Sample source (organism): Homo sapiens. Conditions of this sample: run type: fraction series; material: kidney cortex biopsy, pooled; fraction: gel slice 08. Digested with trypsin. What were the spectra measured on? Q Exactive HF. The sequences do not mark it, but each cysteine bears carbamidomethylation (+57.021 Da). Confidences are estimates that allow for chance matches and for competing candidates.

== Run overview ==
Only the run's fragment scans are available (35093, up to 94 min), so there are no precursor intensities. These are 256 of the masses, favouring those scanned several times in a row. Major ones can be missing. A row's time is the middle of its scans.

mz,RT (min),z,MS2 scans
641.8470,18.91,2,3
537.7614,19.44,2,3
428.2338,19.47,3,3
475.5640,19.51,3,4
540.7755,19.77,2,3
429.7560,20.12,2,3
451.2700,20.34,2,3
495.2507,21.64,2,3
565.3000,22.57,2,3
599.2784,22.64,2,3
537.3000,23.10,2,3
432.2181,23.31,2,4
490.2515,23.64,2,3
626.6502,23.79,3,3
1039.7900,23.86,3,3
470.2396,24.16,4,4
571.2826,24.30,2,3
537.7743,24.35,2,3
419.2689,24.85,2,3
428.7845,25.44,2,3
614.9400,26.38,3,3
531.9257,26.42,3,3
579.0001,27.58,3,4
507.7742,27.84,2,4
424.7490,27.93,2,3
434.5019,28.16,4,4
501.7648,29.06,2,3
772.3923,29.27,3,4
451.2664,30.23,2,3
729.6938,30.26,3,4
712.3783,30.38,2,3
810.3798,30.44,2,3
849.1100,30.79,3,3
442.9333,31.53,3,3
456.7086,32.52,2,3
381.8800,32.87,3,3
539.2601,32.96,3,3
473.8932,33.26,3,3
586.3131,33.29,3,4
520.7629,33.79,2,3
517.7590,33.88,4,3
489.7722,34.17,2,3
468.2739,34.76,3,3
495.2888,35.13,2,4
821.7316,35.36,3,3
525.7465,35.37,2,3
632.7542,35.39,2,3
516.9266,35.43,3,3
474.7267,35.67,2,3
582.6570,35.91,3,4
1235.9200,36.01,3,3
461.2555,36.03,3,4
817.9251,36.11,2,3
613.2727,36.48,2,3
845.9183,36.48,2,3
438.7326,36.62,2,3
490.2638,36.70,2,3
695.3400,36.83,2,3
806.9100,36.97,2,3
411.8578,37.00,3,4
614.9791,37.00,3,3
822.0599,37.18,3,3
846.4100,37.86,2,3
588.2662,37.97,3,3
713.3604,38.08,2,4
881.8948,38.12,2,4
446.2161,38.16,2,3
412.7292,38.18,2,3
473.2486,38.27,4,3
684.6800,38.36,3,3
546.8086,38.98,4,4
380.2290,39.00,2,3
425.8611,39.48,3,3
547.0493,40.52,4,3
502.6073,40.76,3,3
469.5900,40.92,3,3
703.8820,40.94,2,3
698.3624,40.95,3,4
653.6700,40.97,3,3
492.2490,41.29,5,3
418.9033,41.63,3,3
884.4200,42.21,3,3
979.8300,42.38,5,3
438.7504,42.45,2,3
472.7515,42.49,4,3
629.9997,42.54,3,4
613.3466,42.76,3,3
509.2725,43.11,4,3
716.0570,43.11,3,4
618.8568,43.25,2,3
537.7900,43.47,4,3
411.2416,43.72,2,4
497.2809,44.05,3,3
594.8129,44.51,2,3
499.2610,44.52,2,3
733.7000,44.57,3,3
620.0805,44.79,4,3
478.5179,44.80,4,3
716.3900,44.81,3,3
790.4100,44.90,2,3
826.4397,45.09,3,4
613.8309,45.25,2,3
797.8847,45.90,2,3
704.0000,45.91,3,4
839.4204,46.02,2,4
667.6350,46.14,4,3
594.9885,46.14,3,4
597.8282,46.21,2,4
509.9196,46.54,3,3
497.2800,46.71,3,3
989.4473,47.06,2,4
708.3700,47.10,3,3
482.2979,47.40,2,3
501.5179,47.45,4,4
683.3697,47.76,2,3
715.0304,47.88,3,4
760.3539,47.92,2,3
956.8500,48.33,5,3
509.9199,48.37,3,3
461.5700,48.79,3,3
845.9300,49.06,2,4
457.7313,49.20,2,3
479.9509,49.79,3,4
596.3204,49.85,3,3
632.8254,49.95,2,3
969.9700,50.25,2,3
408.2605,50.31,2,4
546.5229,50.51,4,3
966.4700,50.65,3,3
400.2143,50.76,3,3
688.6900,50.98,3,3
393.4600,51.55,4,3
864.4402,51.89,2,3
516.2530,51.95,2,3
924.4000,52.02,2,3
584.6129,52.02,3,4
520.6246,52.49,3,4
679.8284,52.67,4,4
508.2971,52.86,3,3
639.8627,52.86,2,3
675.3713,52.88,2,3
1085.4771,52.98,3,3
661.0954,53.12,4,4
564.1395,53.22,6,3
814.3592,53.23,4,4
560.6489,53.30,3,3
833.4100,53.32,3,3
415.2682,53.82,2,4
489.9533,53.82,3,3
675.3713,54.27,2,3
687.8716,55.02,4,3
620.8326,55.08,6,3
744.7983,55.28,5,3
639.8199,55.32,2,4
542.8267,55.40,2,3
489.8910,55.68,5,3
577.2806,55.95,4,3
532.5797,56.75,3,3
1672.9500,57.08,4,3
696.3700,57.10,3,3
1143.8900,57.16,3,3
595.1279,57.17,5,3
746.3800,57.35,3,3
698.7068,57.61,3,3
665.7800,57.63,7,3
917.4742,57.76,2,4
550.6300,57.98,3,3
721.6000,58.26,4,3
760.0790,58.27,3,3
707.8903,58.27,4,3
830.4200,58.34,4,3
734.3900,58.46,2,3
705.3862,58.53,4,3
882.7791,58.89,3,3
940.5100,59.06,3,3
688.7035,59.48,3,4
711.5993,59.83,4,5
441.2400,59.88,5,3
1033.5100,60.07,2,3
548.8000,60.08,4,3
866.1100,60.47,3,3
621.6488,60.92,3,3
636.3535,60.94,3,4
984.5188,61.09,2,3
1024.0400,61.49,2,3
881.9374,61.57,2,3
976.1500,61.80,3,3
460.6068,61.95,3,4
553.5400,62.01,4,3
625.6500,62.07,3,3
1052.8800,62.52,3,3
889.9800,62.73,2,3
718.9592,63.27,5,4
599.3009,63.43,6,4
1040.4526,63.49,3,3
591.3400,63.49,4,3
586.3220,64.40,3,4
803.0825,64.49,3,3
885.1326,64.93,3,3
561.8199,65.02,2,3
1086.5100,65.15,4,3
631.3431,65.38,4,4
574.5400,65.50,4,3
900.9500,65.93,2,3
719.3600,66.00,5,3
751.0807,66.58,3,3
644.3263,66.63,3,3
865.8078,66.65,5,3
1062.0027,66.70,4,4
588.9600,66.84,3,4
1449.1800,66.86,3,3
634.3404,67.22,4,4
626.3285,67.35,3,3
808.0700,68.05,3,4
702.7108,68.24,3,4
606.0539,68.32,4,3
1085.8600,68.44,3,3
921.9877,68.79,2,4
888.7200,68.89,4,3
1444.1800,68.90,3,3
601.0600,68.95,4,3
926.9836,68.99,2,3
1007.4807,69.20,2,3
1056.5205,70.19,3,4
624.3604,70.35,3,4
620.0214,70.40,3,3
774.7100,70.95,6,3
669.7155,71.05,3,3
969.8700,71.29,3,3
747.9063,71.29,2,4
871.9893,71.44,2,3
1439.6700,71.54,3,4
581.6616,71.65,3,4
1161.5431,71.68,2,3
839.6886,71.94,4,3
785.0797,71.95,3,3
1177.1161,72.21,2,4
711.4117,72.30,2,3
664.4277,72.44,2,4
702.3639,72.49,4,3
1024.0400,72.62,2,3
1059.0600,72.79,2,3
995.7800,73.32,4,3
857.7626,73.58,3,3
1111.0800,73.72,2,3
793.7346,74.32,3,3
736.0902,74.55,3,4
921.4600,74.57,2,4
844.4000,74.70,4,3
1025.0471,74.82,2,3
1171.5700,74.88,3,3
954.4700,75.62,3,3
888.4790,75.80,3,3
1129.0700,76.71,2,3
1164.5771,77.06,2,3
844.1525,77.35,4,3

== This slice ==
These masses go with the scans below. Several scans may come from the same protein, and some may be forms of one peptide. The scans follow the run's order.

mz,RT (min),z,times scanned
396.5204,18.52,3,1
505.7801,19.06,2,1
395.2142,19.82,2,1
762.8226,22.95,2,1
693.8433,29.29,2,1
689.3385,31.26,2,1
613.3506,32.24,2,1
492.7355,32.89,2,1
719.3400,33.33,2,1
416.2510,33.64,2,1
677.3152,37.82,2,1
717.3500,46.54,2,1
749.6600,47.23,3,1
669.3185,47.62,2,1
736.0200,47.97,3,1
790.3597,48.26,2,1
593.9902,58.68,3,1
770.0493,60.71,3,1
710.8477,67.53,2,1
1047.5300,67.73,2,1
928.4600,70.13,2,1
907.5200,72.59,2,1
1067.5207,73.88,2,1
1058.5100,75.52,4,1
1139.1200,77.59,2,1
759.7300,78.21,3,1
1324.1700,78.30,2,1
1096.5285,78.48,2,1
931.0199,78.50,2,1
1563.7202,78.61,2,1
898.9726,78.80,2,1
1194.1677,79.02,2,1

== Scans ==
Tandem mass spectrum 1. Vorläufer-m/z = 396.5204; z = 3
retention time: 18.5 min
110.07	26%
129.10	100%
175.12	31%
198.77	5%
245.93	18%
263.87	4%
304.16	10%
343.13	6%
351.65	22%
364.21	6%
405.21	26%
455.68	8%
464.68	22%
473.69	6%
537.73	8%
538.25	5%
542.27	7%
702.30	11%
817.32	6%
Likeliest peptide: LKEDCHTER
Conf.: 99%
From: Metastasis-associated in colon cancer protein 1 (MACC1, Q6ZN28)
Labelled peaks:
y1 175.12
y3 405.21
imm(H) 110.07
y5^2+ 351.65
y7-H2O^2+ 464.68
y5 702.30
y2 304.16
y8^2+ 537.73
y4 542.27
y5-NH3^2+ 343.13
y6 817.32
y7^2+ 473.69

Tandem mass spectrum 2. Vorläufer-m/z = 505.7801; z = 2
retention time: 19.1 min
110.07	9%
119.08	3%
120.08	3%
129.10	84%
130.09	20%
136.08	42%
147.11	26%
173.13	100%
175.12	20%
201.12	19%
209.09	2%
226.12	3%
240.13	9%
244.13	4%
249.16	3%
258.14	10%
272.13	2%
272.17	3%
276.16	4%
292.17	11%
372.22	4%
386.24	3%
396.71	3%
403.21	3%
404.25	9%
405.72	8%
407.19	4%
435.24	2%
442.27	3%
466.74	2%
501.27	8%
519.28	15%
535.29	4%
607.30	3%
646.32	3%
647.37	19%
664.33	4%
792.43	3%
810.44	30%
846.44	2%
Likeliest peptide: SLYKDKEK
Conf.: 99%
From: N-alpha-acetyltransferase 15, NatA auxiliary subunit (NAA15, Q9BXJ9)
Labelled peaks:
a2 173.13
y1-H2O 129.10
imm(Y) 136.08
y6 810.44
y1 147.11
y1-NH3 130.09
b2 201.12
y5 647.37
y4 519.28
internal YK 292.17
y2-H2O 258.14
y3 404.25
y6^2+ 405.72
y4-H2O 501.27
internal YKD 407.19
internal KD 244.13
y2 276.16
internal YKDK 535.29
internal KDK 372.22
y6-H2O^2+ 396.71
y6-H2O 792.43
y3-H2O 386.24
b5 607.30
b7-H2O 846.44

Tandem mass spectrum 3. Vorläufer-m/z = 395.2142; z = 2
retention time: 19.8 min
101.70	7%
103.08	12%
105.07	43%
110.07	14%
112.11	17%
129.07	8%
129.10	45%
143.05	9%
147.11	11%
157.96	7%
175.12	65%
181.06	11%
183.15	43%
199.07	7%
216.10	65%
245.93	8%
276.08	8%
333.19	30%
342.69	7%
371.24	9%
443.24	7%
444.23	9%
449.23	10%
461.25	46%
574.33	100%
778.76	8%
Likeliest peptide: SQLQASR
Conf.: 80%
From: V-type proton ATPase 116 kDa subunit a 4 (ATP6V0A4, Q9HBG4), if the peptide is right
Labelled peaks:
y5 574.33
b2 216.10
y1 175.12
y4 461.25
y3 333.19
b2-NH3 199.07
y4-H2O 443.24
y6-H2O^2+ 342.69

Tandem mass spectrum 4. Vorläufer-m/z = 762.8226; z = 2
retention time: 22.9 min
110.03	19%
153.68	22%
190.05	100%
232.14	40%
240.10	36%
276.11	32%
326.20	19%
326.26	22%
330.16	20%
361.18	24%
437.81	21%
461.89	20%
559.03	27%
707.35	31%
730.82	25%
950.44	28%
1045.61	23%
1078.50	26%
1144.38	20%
Likeliest peptide: [+42.0106]-M[+15.9949]EQQDQSMKEGR
Conf.: 99%
From: Solute carrier family 2, facilitated glucose transporter member 5 (SLC2A5, P22732)
Labelled peaks:
b1 190.05
y2 232.14
y6 707.35
y8 950.44
y9 1078.50
y3 361.18

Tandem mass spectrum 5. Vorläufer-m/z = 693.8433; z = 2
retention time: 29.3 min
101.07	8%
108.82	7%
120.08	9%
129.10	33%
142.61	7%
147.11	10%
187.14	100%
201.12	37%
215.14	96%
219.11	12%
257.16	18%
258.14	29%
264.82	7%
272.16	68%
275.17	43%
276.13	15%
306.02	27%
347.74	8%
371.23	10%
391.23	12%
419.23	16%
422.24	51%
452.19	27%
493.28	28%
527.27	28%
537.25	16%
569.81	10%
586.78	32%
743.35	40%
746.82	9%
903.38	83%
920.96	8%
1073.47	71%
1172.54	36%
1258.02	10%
Likeliest peptide: TLVGICSEHQSR
Conf.: 99%
From: Protein unc-45 homolog A (UNC45A, Q9H3U1)
Labelled peaks:
a2 187.14
b2 215.14
y7 903.38
y9 1073.47
y6 743.35
y10 1172.54
y10^2+ 586.78
y4 527.27
y7^2+ 452.19
y9^2+ 537.25
b4 371.23
imm(Q) 101.07

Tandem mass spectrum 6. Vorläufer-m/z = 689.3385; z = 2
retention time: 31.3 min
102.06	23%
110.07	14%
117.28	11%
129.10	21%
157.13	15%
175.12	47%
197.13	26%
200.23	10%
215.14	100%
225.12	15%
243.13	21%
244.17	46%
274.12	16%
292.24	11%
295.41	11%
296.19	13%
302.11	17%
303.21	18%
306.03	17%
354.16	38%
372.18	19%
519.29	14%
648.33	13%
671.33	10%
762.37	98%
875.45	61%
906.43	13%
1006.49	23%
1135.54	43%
Likeliest peptide: EIEMINESEKR
Conf.: 99%
From: Phosphatidylinositol 3-kinase catalytic subunit type 3 (PIK3C3, Q8NEB9)
Labelled peaks:
a2 215.14
y6 762.37
y7 875.45
y1 175.12
y9 1135.54
b3-H2O 354.16
y8 1006.49
a1 102.06
b2 243.13
b3 372.18
y2 303.21
b2-H2O 225.12
y4 519.29
y5 648.33

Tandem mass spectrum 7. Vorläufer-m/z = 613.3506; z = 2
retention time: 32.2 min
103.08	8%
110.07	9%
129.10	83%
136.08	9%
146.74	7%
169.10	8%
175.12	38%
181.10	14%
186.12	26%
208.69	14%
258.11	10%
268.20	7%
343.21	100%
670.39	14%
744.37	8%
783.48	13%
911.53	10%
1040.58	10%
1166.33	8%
Likeliest peptide: GKEGAIIVDPAR
Conf.: 99%
From: Protein unc-45 homolog A (UNC45A, Q9H3U1)
Labelled peaks:
y3 343.21
y1 175.12
b2 186.12
y6 670.39
y7 783.48
y10 1040.58
internal EGA 258.11
y9 911.53
b2-NH3 169.10

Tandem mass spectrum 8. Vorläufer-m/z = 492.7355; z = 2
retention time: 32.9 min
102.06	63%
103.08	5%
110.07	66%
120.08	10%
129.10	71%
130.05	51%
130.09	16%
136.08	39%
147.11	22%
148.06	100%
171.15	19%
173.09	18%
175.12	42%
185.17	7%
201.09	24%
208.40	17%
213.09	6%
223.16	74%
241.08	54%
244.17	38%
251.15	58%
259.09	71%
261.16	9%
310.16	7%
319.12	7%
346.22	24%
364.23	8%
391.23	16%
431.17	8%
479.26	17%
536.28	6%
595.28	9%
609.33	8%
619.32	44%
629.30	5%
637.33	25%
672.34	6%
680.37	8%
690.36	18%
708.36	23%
Likeliest peptide: HILDGTAEE
Conf.: 99%
From: V-type proton ATPase 116 kDa subunit a 4 (ATP6V0A4, Q9HBG4)
Labelled peaks:
y1 148.06
a2 223.16
y2-H2O 259.09
imm(H) 110.07
imm(E) 102.06
b2 251.15
y1-H2O 130.05
b6-H2O 619.32
b6 637.33
internal AE 201.09
b3-H2O 346.22
b7 708.36
internal TA 173.09
b7-H2O 690.36
b4 479.26
a6 609.33
y4-H2O 431.17
b3 364.23
a7 680.37
b6-H2O^2+ 310.16
b5 536.28

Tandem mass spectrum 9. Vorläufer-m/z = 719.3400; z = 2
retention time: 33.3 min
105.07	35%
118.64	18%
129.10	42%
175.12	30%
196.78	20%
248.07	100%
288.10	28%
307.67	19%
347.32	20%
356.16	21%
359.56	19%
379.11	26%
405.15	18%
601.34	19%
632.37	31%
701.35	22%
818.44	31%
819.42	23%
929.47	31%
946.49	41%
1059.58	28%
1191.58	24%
Likeliest peptide: SCMLQADSEKLR
Conf.: 90%
From: Arf-GAP with coiled-coil, ANK repeat and PH domain-containing protein 2 (ACAP2, Q15057) (or a close relative)
Labelled peaks:
b2 248.07
y8 946.49
y8-NH3 929.47
y7 818.44
y5 632.37
y1 175.12
y9 1059.58
b3 379.11

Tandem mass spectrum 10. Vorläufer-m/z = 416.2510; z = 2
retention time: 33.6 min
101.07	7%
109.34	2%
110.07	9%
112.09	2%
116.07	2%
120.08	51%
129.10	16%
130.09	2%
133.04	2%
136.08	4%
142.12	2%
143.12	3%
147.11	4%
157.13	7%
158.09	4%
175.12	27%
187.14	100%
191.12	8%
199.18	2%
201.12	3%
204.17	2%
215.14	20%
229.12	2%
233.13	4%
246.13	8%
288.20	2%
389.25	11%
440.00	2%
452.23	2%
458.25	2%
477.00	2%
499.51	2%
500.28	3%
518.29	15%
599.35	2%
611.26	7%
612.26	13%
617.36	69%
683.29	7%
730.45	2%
Likeliest peptide: TIVETIR
Conf.: 50%
Other contenders: TLVETIR (50%)
Leucine and isoleucine cannot be told apart here.
From: Protein mono-ADP-ribosyltransferase PARP9 (PARP9, Q8IXQ6) (or a close relative)
Labelled peaks (best match):
a2 187.14
y5 617.36
y1 175.12
b2 215.14
y4 518.29
y3 389.25
y1-NH3 158.09
y4-H2O 500.28
internal VE-CO 201.12
y2 288.20
internal VE 229.12
y6 730.45
y5-H2O 599.35
imm(R-NH3) 112.09

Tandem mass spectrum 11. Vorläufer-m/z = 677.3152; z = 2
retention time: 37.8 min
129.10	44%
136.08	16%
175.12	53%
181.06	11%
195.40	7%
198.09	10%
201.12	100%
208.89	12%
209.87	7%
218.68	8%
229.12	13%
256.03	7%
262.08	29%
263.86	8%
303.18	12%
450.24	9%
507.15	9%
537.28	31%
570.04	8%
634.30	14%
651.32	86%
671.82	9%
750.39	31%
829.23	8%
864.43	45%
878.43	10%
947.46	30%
Likeliest peptide: DLNM[+15.9949]NVNSFQR
Conf.: 99%
From: V-type proton ATPase 116 kDa subunit a 4 (ATP6V0A4, Q9HBG4)
Labelled peaks:
a2 201.12
y5 651.32
y1 175.12
y7 864.43
y6 750.39
y4 537.28
internal NM[+15.9949] 262.08
y5-NH3 634.30
b2 229.12
y2 303.18
y3 450.24

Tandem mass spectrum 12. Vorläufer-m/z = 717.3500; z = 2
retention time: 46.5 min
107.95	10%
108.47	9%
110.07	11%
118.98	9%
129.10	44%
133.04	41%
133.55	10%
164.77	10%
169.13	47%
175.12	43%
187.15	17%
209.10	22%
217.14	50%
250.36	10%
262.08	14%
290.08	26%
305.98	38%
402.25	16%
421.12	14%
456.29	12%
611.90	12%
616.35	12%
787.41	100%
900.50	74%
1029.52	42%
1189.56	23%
Likeliest peptide: LMCELGNDVINR
Conf.: 99%
From: Arf-GAP with coiled-coil, ANK repeat and PH domain-containing protein 2 (ACAP2, Q15057)
Labelled peaks:
y7 787.41
y8 900.50
a2 217.14
y1 175.12
y9 1029.52
imm(C(cam)) 133.04
internal CE 290.08
y10 1189.56
y3 402.25
y5 616.35

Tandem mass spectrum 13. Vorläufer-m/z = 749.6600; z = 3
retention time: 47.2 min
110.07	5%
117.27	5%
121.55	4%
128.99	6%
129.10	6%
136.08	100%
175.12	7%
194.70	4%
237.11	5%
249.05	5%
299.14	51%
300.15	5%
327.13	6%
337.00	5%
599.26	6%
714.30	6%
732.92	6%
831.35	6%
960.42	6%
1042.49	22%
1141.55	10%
Likeliest peptide: no reliable match

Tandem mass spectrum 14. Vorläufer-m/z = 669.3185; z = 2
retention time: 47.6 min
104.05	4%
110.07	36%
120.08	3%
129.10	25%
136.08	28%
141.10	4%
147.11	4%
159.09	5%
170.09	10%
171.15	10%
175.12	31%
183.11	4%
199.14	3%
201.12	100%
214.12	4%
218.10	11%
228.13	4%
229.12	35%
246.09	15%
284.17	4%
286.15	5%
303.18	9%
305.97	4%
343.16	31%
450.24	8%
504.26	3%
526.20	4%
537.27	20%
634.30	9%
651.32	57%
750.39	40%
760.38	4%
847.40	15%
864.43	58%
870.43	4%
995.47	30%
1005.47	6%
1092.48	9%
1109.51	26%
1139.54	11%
Relative to scan 11, this peptide measures about 15.99 Da lighter. Recurring here: that scan's b2, y1, y2, y3, y4, y5, y6 and y7.
Likeliest peptide: DLNMNVNSFQR
Conf.: 99%
From: V-type proton ATPase 116 kDa subunit a 4 (ATP6V0A4, Q9HBG4)
Labelled peaks:
a2 201.12
y7 864.43
y5 651.32
y6 750.39
b2 229.12
y1 175.12
b3 343.16
y8 995.47
y9 1109.51
y4 537.27
internal NM 246.09
y7-NH3 847.40
internal NM-CO 218.10
y2 303.18
y9-NH3 1092.48
y5-NH3 634.30
y3 450.24
y2-NH3 286.15
internal NV 214.12
internal LN 228.13
imm(M) 104.05
imm(F) 120.08

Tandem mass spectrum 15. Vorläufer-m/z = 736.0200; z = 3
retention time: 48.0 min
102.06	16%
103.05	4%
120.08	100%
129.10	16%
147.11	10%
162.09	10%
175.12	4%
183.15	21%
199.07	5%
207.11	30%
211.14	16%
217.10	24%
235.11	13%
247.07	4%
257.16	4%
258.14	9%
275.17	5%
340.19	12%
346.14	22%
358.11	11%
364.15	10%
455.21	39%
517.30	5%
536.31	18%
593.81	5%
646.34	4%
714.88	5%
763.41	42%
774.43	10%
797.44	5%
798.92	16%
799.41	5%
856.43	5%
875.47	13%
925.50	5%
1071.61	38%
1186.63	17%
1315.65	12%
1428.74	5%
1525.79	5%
Likeliest peptide: FSEMDAPLEDPVTKEEIQK
Conf.: 90%
From: V-type proton ATPase 116 kDa subunit a 4 (ATP6V0A4, Q9HBG4)
Labelled peaks:
imm(F) 120.08
y13^2+ 763.41
internal PLED 455.21
y9 1071.61
a2 207.11
b2-H2O 217.10
b3-H2O 346.14
internal PL-CO 183.15
y9^2+ 536.31
y10 1186.63
internal PL 211.14
y14^2+ 798.92
imm(E) 102.06
y1-H2O 129.10
b2 235.11
y7 875.47
internal PLE 340.19
y6 774.43
b3 364.15
y1 147.11
y2-NH3 258.14
y2 275.17
y4 517.30
y13 1525.79
y12^2+ 714.88
y10^2+ 593.81
y15^2+ 856.43
y12 1428.74
y2-H2O 257.16
y5 646.34
internal MD 247.07

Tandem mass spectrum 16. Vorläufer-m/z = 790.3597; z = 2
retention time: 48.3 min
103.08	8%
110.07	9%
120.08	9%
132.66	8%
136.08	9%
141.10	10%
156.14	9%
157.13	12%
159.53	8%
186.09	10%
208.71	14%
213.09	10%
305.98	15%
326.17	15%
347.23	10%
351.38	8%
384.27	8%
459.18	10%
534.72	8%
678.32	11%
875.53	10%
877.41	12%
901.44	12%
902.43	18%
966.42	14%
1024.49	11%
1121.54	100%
Likeliest peptide: SDANAPFAQWSTER
Conf.: 90%
From: Liprin-beta-2 (PPFIBP2, Q8ND30)
Labelled peaks:
y9 1121.54
y7 877.41
y8 1024.49
y5 678.32
b5 459.18
internal AN 186.09
imm(F) 120.08

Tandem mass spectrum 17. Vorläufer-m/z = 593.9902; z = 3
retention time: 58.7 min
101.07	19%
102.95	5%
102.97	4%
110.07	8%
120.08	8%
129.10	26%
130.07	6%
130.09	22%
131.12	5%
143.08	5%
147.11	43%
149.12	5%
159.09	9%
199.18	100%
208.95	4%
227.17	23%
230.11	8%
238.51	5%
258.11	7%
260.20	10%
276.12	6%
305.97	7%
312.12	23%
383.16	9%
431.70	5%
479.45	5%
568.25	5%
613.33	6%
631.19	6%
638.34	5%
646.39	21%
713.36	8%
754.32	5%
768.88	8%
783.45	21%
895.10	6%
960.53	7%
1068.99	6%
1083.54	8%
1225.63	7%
Likeliest peptide: LLQEAAANWHSWLIK
Conf.: 99%
From: V-type proton ATPase 116 kDa subunit a 4 (ATP6V0A4, Q9HBG4)
Labelled peaks:
a2 199.18
y1 147.11
y1-H2O 129.10
b2 227.17
y1-NH3 130.09
y6 783.45
y5 646.39
imm(Q) 101.07
y2 260.20
imm(W) 159.09
y12^2+ 713.36
y13-NH3^2+ 768.88
internal QE-CO 230.11
imm(H) 110.07
internal QE 258.11
y10 1225.63
y10^2+ 613.33
internal AA 143.08

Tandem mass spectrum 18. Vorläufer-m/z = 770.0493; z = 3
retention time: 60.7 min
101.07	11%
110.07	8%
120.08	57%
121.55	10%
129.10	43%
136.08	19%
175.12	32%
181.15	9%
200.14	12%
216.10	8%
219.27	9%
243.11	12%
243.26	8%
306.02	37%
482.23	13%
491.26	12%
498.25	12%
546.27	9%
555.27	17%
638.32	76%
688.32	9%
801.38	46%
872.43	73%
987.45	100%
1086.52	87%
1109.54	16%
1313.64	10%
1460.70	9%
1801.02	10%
Likeliest peptide: TNKFTAGFQNIVDAYGVGSYR
Conf.: 99%
From: V-type proton ATPase 116 kDa subunit a 4 (ATP6V0A4, Q9HBG4)
Labelled peaks:
y9 987.45
y10 1086.52
y6 638.32
y8 872.43
imm(F) 120.08
y7 801.38
y1 175.12
imm(Y) 136.08
b10^2+ 555.27
b10 1109.54
y4 482.23
b9^2+ 498.25
b4 491.26
internal QN 243.11
imm(Q) 101.07
y12 1313.64
b10-H2O^2+ 546.27
b2 216.10

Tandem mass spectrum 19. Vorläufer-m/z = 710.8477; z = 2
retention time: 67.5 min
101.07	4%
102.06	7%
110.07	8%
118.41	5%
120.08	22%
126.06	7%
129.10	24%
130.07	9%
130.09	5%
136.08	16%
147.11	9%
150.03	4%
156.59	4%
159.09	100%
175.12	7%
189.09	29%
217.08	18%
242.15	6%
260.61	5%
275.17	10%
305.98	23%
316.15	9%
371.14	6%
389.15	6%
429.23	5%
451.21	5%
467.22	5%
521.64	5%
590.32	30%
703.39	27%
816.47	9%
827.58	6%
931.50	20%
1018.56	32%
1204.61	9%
Likeliest peptide: SEWSDLLSDLQK
Conf.: 90%
From: ATP-dependent 6-phosphofructokinase, muscle type (PFKM, P08237)
Labelled peaks:
imm(W) 159.09
y9 1018.56
y5 590.32
a2 189.09
y6 703.39
y1-H2O 129.10
y8 931.50
b2 217.08
y2 275.17
internal SDL 316.15
y1 147.11
y10 1204.61
y7 816.47
imm(E) 102.06
internal LQ 242.15
internal WSD 389.15
internal WSD-H2O 371.14
internal SDLL 429.23
y1-NH3 130.09
imm(Q) 101.07

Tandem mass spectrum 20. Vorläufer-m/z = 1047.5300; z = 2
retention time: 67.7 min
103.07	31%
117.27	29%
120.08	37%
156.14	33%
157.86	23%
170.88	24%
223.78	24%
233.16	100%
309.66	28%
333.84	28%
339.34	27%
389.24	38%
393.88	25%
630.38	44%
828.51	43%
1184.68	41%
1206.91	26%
Likeliest peptide: FLEDEM[+15.9949]QNEIVVQLLEK selected as M+1
Conf.: 85%
From: V-type proton ATPase 116 kDa subunit a 4 (ATP6V0A4, Q9HBG4)
Labelled peaks:
a2 233.16
y5 630.38
y7 828.51
y10 1184.68
y3 389.24
imm(F) 120.08

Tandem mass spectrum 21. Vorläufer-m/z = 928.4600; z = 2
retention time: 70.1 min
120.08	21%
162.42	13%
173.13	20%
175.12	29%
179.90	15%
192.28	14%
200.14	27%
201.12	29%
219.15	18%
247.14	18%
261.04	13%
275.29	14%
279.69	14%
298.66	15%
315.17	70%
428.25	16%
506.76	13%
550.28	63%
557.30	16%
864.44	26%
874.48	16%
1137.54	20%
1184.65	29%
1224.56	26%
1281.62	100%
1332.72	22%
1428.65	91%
Likeliest peptide: SLNIFGSSWSVQPMFR
Conf.: 99%
From: V-type proton ATPase 116 kDa subunit a 4 (ATP6V0A4, Q9HBG4)
Labelled peaks:
b3 315.17
y4 550.28
y1 175.12
b2 201.12
y7 864.44
imm(F) 120.08
y9 1137.54
a2 173.13
b4 428.25

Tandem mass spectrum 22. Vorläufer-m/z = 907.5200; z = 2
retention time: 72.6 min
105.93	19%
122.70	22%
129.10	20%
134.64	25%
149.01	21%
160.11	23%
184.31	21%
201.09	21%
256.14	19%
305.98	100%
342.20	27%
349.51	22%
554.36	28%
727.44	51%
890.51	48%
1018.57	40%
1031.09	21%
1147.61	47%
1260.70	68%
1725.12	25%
Likeliest peptide: VLDILLEQYPALITGR
Conf.: 90%
From: Testis-expressed protein 10 (TEX10, Q9NXF1)
Labelled peaks:
y11 1260.70
y7 727.44
y8 890.51
y10 1147.61
y9 1018.57
b5 554.36
internal LDI 342.20

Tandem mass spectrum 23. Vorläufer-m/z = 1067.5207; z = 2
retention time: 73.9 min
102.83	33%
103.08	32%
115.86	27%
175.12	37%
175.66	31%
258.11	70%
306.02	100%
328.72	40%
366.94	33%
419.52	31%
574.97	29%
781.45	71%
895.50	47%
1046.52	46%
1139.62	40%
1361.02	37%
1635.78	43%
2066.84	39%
Likeliest peptide: AADIQSYMDMLNPELGLPR
Conf.: 90%
From: Espin (ESPN, B1AK53)
Labelled peaks:
y7 781.45
b3 258.11
y8 895.50
y14 1635.78
y10 1139.62
y1 175.12

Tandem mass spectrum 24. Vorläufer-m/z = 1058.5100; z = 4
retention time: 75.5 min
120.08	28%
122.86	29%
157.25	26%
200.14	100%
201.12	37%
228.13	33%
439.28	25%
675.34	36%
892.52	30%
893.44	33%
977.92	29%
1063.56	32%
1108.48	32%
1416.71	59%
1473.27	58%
Likeliest peptide: IPDLSMDPYDGYDPSVLSHVLEGHGDAVWGLAFSPTSQR selected as M+2
Conf.: 60%
From: Striatin-4 (STRN4, Q9NRL3), if the peptide is right
Labelled peaks:
y6 675.34
y8 893.44
y10 1063.56
imm(F) 120.08

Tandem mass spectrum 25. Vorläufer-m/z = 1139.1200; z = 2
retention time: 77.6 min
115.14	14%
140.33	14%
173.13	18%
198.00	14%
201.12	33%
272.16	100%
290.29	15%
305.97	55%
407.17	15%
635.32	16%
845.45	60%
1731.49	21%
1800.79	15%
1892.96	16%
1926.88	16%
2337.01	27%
Likeliest peptide: TVAIPALSSGIFQFPLNLCTK
Conf.: 90%
From: Protein mono-ADP-ribosyltransferase PARP9 (PARP9, Q8IXQ6)
Labelled peaks:
b3 272.16
y7 845.45
b2 201.12
a2 173.13
y5 635.32

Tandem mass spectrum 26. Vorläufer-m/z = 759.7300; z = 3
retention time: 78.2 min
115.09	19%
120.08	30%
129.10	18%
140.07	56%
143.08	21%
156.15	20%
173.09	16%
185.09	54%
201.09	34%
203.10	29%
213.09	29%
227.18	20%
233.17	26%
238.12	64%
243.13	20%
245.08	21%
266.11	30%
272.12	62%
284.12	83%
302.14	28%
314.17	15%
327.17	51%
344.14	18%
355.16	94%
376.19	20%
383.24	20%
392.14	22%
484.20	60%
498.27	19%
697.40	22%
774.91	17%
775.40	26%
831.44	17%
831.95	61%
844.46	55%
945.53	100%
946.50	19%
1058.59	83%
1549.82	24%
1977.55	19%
Likeliest peptide: ETAAEILFDEVLTFAKDHVK selected as M+1
Conf.: 90%
From: Protein mono-ADP-ribosyltransferase PARP9 (PARP9, Q8IXQ6)
Labelled peaks:
y8 945.53
b4-H2O 355.16
y9 1058.59
b3-H2O 284.12
internal AAE 272.12
y14^2+ isotope 831.95
b5-H2O 484.20
y7 844.46
internal AE 201.09
imm(F) 120.08
b2-H2O 213.09
a2 203.10
b3 302.14
internal FDE 392.14
y6 697.40
internal AA 143.08
internal DE 245.08
internal LFD 376.19
internal EI 243.13
internal IL 227.18
y3 383.24
internal AA-CO 115.09
y4 498.27
y1-H2O 129.10
internal DEV 344.14
y14^2+ 831.44
y13^2+ 774.91
internal TA 173.09

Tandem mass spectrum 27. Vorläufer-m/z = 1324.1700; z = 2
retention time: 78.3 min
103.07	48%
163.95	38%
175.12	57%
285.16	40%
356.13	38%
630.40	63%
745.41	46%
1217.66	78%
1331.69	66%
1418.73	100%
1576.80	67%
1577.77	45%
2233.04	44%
Likeliest peptide: VANPFWNQLSASNPFLDDITQLR selected as M+1
Conf.: 70%
Other contenders: VANPFWN[+0.9840]QLSASNPFLDDITQLR (15%)
Either deamidation, or the instrument picked a heavier isotope.
From: Metastasis-associated in colon cancer protein 1 (MACC1, Q6ZN28)
Labelled peaks (best match):
y12 1418.73
y10 1217.66
y14 1576.80
y11 1331.69
y5 630.40
y1 175.12
b3 285.16

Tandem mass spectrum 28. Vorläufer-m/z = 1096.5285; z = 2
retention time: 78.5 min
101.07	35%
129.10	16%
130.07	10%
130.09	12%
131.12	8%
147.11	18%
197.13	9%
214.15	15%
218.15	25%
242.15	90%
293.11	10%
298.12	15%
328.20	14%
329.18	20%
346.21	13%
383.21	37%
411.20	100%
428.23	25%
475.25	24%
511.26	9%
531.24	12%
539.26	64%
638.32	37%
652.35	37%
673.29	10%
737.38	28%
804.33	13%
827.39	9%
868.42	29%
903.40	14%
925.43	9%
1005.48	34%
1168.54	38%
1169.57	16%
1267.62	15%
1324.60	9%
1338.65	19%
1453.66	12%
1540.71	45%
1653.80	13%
Likeliest peptide: [-17.0265]-QWIQISDAVYHMVYEQAK
Conf.: 99%
From: Protein Niban 2 (NIBAN2, Q96TA1)
Labelled peaks:
b3 411.20
internal IQ 242.15
b4 539.26
y13 1540.71
y9 1168.54
a3 383.21
b5 652.35
y5 638.32
imm(Q) 101.07
y8 1005.48
y7 868.42
y6 737.38
y2 218.15
internal WIQ 428.23
y4 475.25
y3-NH3 329.18
y11 1338.65
y1 147.11
y1-H2O 129.10
b10-H2O 1169.57
internal IQ-CO 214.15
b2 298.12
y10 1267.62
y3-H2O 328.20
y3 346.21
y14 1653.80
y1-NH3 130.09
internal VYHM 531.24
internal YE 293.11
y14^2+ 827.39
b8 925.43

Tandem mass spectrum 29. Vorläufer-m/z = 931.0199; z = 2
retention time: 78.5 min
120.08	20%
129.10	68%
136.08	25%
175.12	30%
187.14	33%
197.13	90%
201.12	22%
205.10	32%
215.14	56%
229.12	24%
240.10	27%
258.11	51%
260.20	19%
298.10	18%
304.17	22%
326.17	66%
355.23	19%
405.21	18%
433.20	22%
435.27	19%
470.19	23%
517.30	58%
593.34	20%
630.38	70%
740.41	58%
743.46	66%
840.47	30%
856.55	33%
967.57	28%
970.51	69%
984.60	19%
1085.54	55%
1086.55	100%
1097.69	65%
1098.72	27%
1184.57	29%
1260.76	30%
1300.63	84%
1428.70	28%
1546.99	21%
Likeliest peptide: LTEADAYLQILIEQLK
Conf.: 99%
From: Oxysterol-binding protein-related protein 9 (OSBPL9, Q96SU4)
Labelled peaks:
b2-H2O 197.13
y5 630.38
y1-H2O 129.10
b3-H2O 326.17
y6 743.46
y9 1097.69
y4 517.30
b2 215.14
internal EQ 258.11
a2 187.14
y7 856.55
y10 1260.76
y8-NH3 967.57
internal EQ-H2O 240.10
imm(Y) 136.08
y2 260.20
internal LQI 355.23
y8 984.60
internal YLQ 405.21
Probable second peptide in the scan: FGVEQDVDMVFASFIR, charge 2, m/z 930.46; its peaks: y1 175.12, b2 205.10, b3 304.17, y3 435.27, y5 593.34, y6 740.41, y8 970.51, y9 1085.54

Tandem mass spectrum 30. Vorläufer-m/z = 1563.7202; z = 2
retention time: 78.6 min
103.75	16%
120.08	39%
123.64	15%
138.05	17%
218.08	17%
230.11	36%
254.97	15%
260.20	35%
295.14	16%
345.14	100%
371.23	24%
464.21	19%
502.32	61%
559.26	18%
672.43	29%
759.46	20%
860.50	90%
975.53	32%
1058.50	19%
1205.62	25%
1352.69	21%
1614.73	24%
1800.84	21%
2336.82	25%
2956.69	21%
Likeliest peptide: TQDFFETETNLADDFFTEDTSGLLELK
Conf.: 90%
From: V-type proton ATPase 116 kDa subunit a 4 (ATP6V0A4, Q9HBG4)
Labelled peaks:
b3 345.14
y8 860.50
y4 502.32
imm(F) 120.08
b2 230.11
y2 260.20
y9 975.53
y6 672.43
y11 1205.62
y3-H2O 371.23
y16 1800.84
y12 1352.69
y7 759.46
internal FF 295.14

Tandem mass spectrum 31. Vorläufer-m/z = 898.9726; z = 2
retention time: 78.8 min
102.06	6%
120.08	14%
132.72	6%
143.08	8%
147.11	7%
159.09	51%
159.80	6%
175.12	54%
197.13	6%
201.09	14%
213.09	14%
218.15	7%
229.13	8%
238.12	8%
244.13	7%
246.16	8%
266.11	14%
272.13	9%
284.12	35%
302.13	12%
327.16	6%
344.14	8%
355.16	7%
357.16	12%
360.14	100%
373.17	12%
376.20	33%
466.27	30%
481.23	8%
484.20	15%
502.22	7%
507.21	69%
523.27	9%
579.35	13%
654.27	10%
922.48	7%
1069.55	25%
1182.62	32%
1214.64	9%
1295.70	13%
Likeliest peptide: ETAAEILFDEVLTFAK
Conf.: 99%
From: Protein mono-ADP-ribosyltransferase PARP9 (PARP9, Q8IXQ6)
Labelled peaks:
b3-H2O 284.12
y10 1182.62
y4 466.27
y9 1069.55
b5-H2O 484.20
b2-H2O 213.09
imm(F) 120.08
y5 579.35
b3 302.13
b4 373.17
internal AAE 272.13
internal DEV 344.14
b5 502.22
internal TAA 244.13
y8 922.48
b4-H2O 355.16
y1 147.11
y2 218.15
a1 102.06

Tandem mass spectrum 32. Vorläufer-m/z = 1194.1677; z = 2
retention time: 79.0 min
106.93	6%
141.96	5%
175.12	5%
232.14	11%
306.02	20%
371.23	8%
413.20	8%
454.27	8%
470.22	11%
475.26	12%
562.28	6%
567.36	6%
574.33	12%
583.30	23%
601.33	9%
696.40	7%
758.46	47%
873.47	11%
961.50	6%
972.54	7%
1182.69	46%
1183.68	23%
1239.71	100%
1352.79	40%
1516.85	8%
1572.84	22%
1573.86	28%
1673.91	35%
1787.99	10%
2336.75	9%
Likeliest peptide: ETSLGLLTGYLGPIVDAIVGSVGR
Conf.: 99%
From: RasGAP-activating-like protein 1 (RASAL1, O95294)
Labelled peaks:
y13 1239.71
y8 758.46
y12 1182.69
y14 1352.79
y17 1673.91
y16 isotope 1573.86
b6-H2O 583.30
y16 1572.84
y6 574.33
y5 475.26
b5-H2O 470.22
y9 873.47
y2 232.14
b6 601.33
internal SLGL 371.23
b4-H2O 413.20
b7-H2O 696.40
y10 972.54
y1 175.12

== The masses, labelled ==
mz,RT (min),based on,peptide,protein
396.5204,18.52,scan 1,LKEDCHTER,MACC1
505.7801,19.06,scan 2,SLYKDKEK,NAA15
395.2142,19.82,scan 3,SQLQASR (uncertain),"ATP6V0A4, if the peptide is right"
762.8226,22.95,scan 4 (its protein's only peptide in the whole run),[+42.0106]-M[+15.9949]EQQDQSMKEGR,SLC2A5 (rests on one peptide)
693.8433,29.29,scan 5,TLVGICSEHQSR,UNC45A
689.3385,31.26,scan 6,EIEMINESEKR,PIK3C3
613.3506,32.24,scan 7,GKEGAIIVDPAR,UNC45A
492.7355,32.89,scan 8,HILDGTAEE,ATP6V0A4
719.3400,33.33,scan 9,SCMLQADSEKLR,ACAP2 (or a close relative)
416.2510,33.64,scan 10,TIVETIR (I or L uncertain),PARP9 (or a close relative)
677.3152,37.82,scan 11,DLNM[+15.9949]NVNSFQR,ATP6V0A4
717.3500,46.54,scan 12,LMCELGNDVINR,ACAP2
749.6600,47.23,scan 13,unknown,-
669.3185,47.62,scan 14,DLNMNVNSFQR,ATP6V0A4
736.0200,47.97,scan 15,FSEMDAPLEDPVTKEEIQK,ATP6V0A4
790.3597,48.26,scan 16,SDANAPFAQWSTER,PPFIBP2
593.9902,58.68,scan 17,LLQEAAANWHSWLIK,ATP6V0A4
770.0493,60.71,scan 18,TNKFTAGFQNIVDAYGVGSYR,ATP6V0A4
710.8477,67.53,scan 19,SEWSDLLSDLQK,PFKM
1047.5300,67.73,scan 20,FLEDEM[+15.9949]QNEIVVQLLEK selected as M+1,ATP6V0A4
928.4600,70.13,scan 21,SLNIFGSSWSVQPMFR,ATP6V0A4
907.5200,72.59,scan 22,VLDILLEQYPALITGR,TEX10
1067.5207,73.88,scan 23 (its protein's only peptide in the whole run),AADIQSYMDMLNPELGLPR,ESPN (rests on one peptide)
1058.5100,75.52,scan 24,IPDLSMDPYDGYDPSVLSHVLEGHGDAVWGLAFSPTSQR selected as M+2 (uncertain),"STRN4, if the peptide is right"
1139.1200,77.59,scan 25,TVAIPALSSGIFQFPLNLCTK,PARP9
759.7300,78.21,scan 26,ETAAEILFDEVLTFAKDHVK selected as M+1,PARP9
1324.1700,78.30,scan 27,VANPFWNQLSASNPFLDDITQLR selected as M+1 (uncertain),MACC1
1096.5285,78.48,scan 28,[-17.0265]-QWIQISDAVYHMVYEQAK,NIBAN2
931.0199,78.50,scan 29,LTEADAYLQILIEQLK,OSBPL9
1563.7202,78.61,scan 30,TQDFFETETNLADDFFTEDTSGLLELK,ATP6V0A4
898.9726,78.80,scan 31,ETAAEILFDEVLTFAK,PARP9
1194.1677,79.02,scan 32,ETSLGLLTGYLGPIVDAIVGSVGR,RASAL1

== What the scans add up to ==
- Scans 1 and 27: 2 peptides of Metastasis-associated in colon cancer protein 1 (MACC1, Q6ZN28). These scans cover residues 63-85 and 700-708 of its 852 residues.
- Scans 5 and 7: 2 peptides of Protein unc-45 homolog A (UNC45A, Q9H3U1). These scans cover residues 218-229 and 278-289 of its 944 residues.
- Scans 8, 11, 14, 15, 17, 18, 20, 21 and 30: 8 peptides of V-type proton ATPase 116 kDa subunit a 4 (ATP6V0A4, Q9HBG4). These scans cover residues 39-49, 67-83, 134-160, 201-219, 284-298, 369-389, 473-488 and 832-840 of its 840 residues. Scan 3 may belong here too.
- Scans 9 and 12: 2 peptides of Arf-GAP with coiled-coil, ANK repeat and PH domain-containing protein 2 (ACAP2, Q15057). These scans cover residues 338-349 and 466-477 of its 778 residues. 1 of the peptides could also come from a close relative.
- Scans 10, 25, 26 and 31: 4 peptides of Protein mono-ADP-ribosyltransferase PARP9 (PARP9, Q8IXQ6). These scans cover residues 233-260 and 440-459 of its 854 residues. 1 of the peptides could also come from a close relative.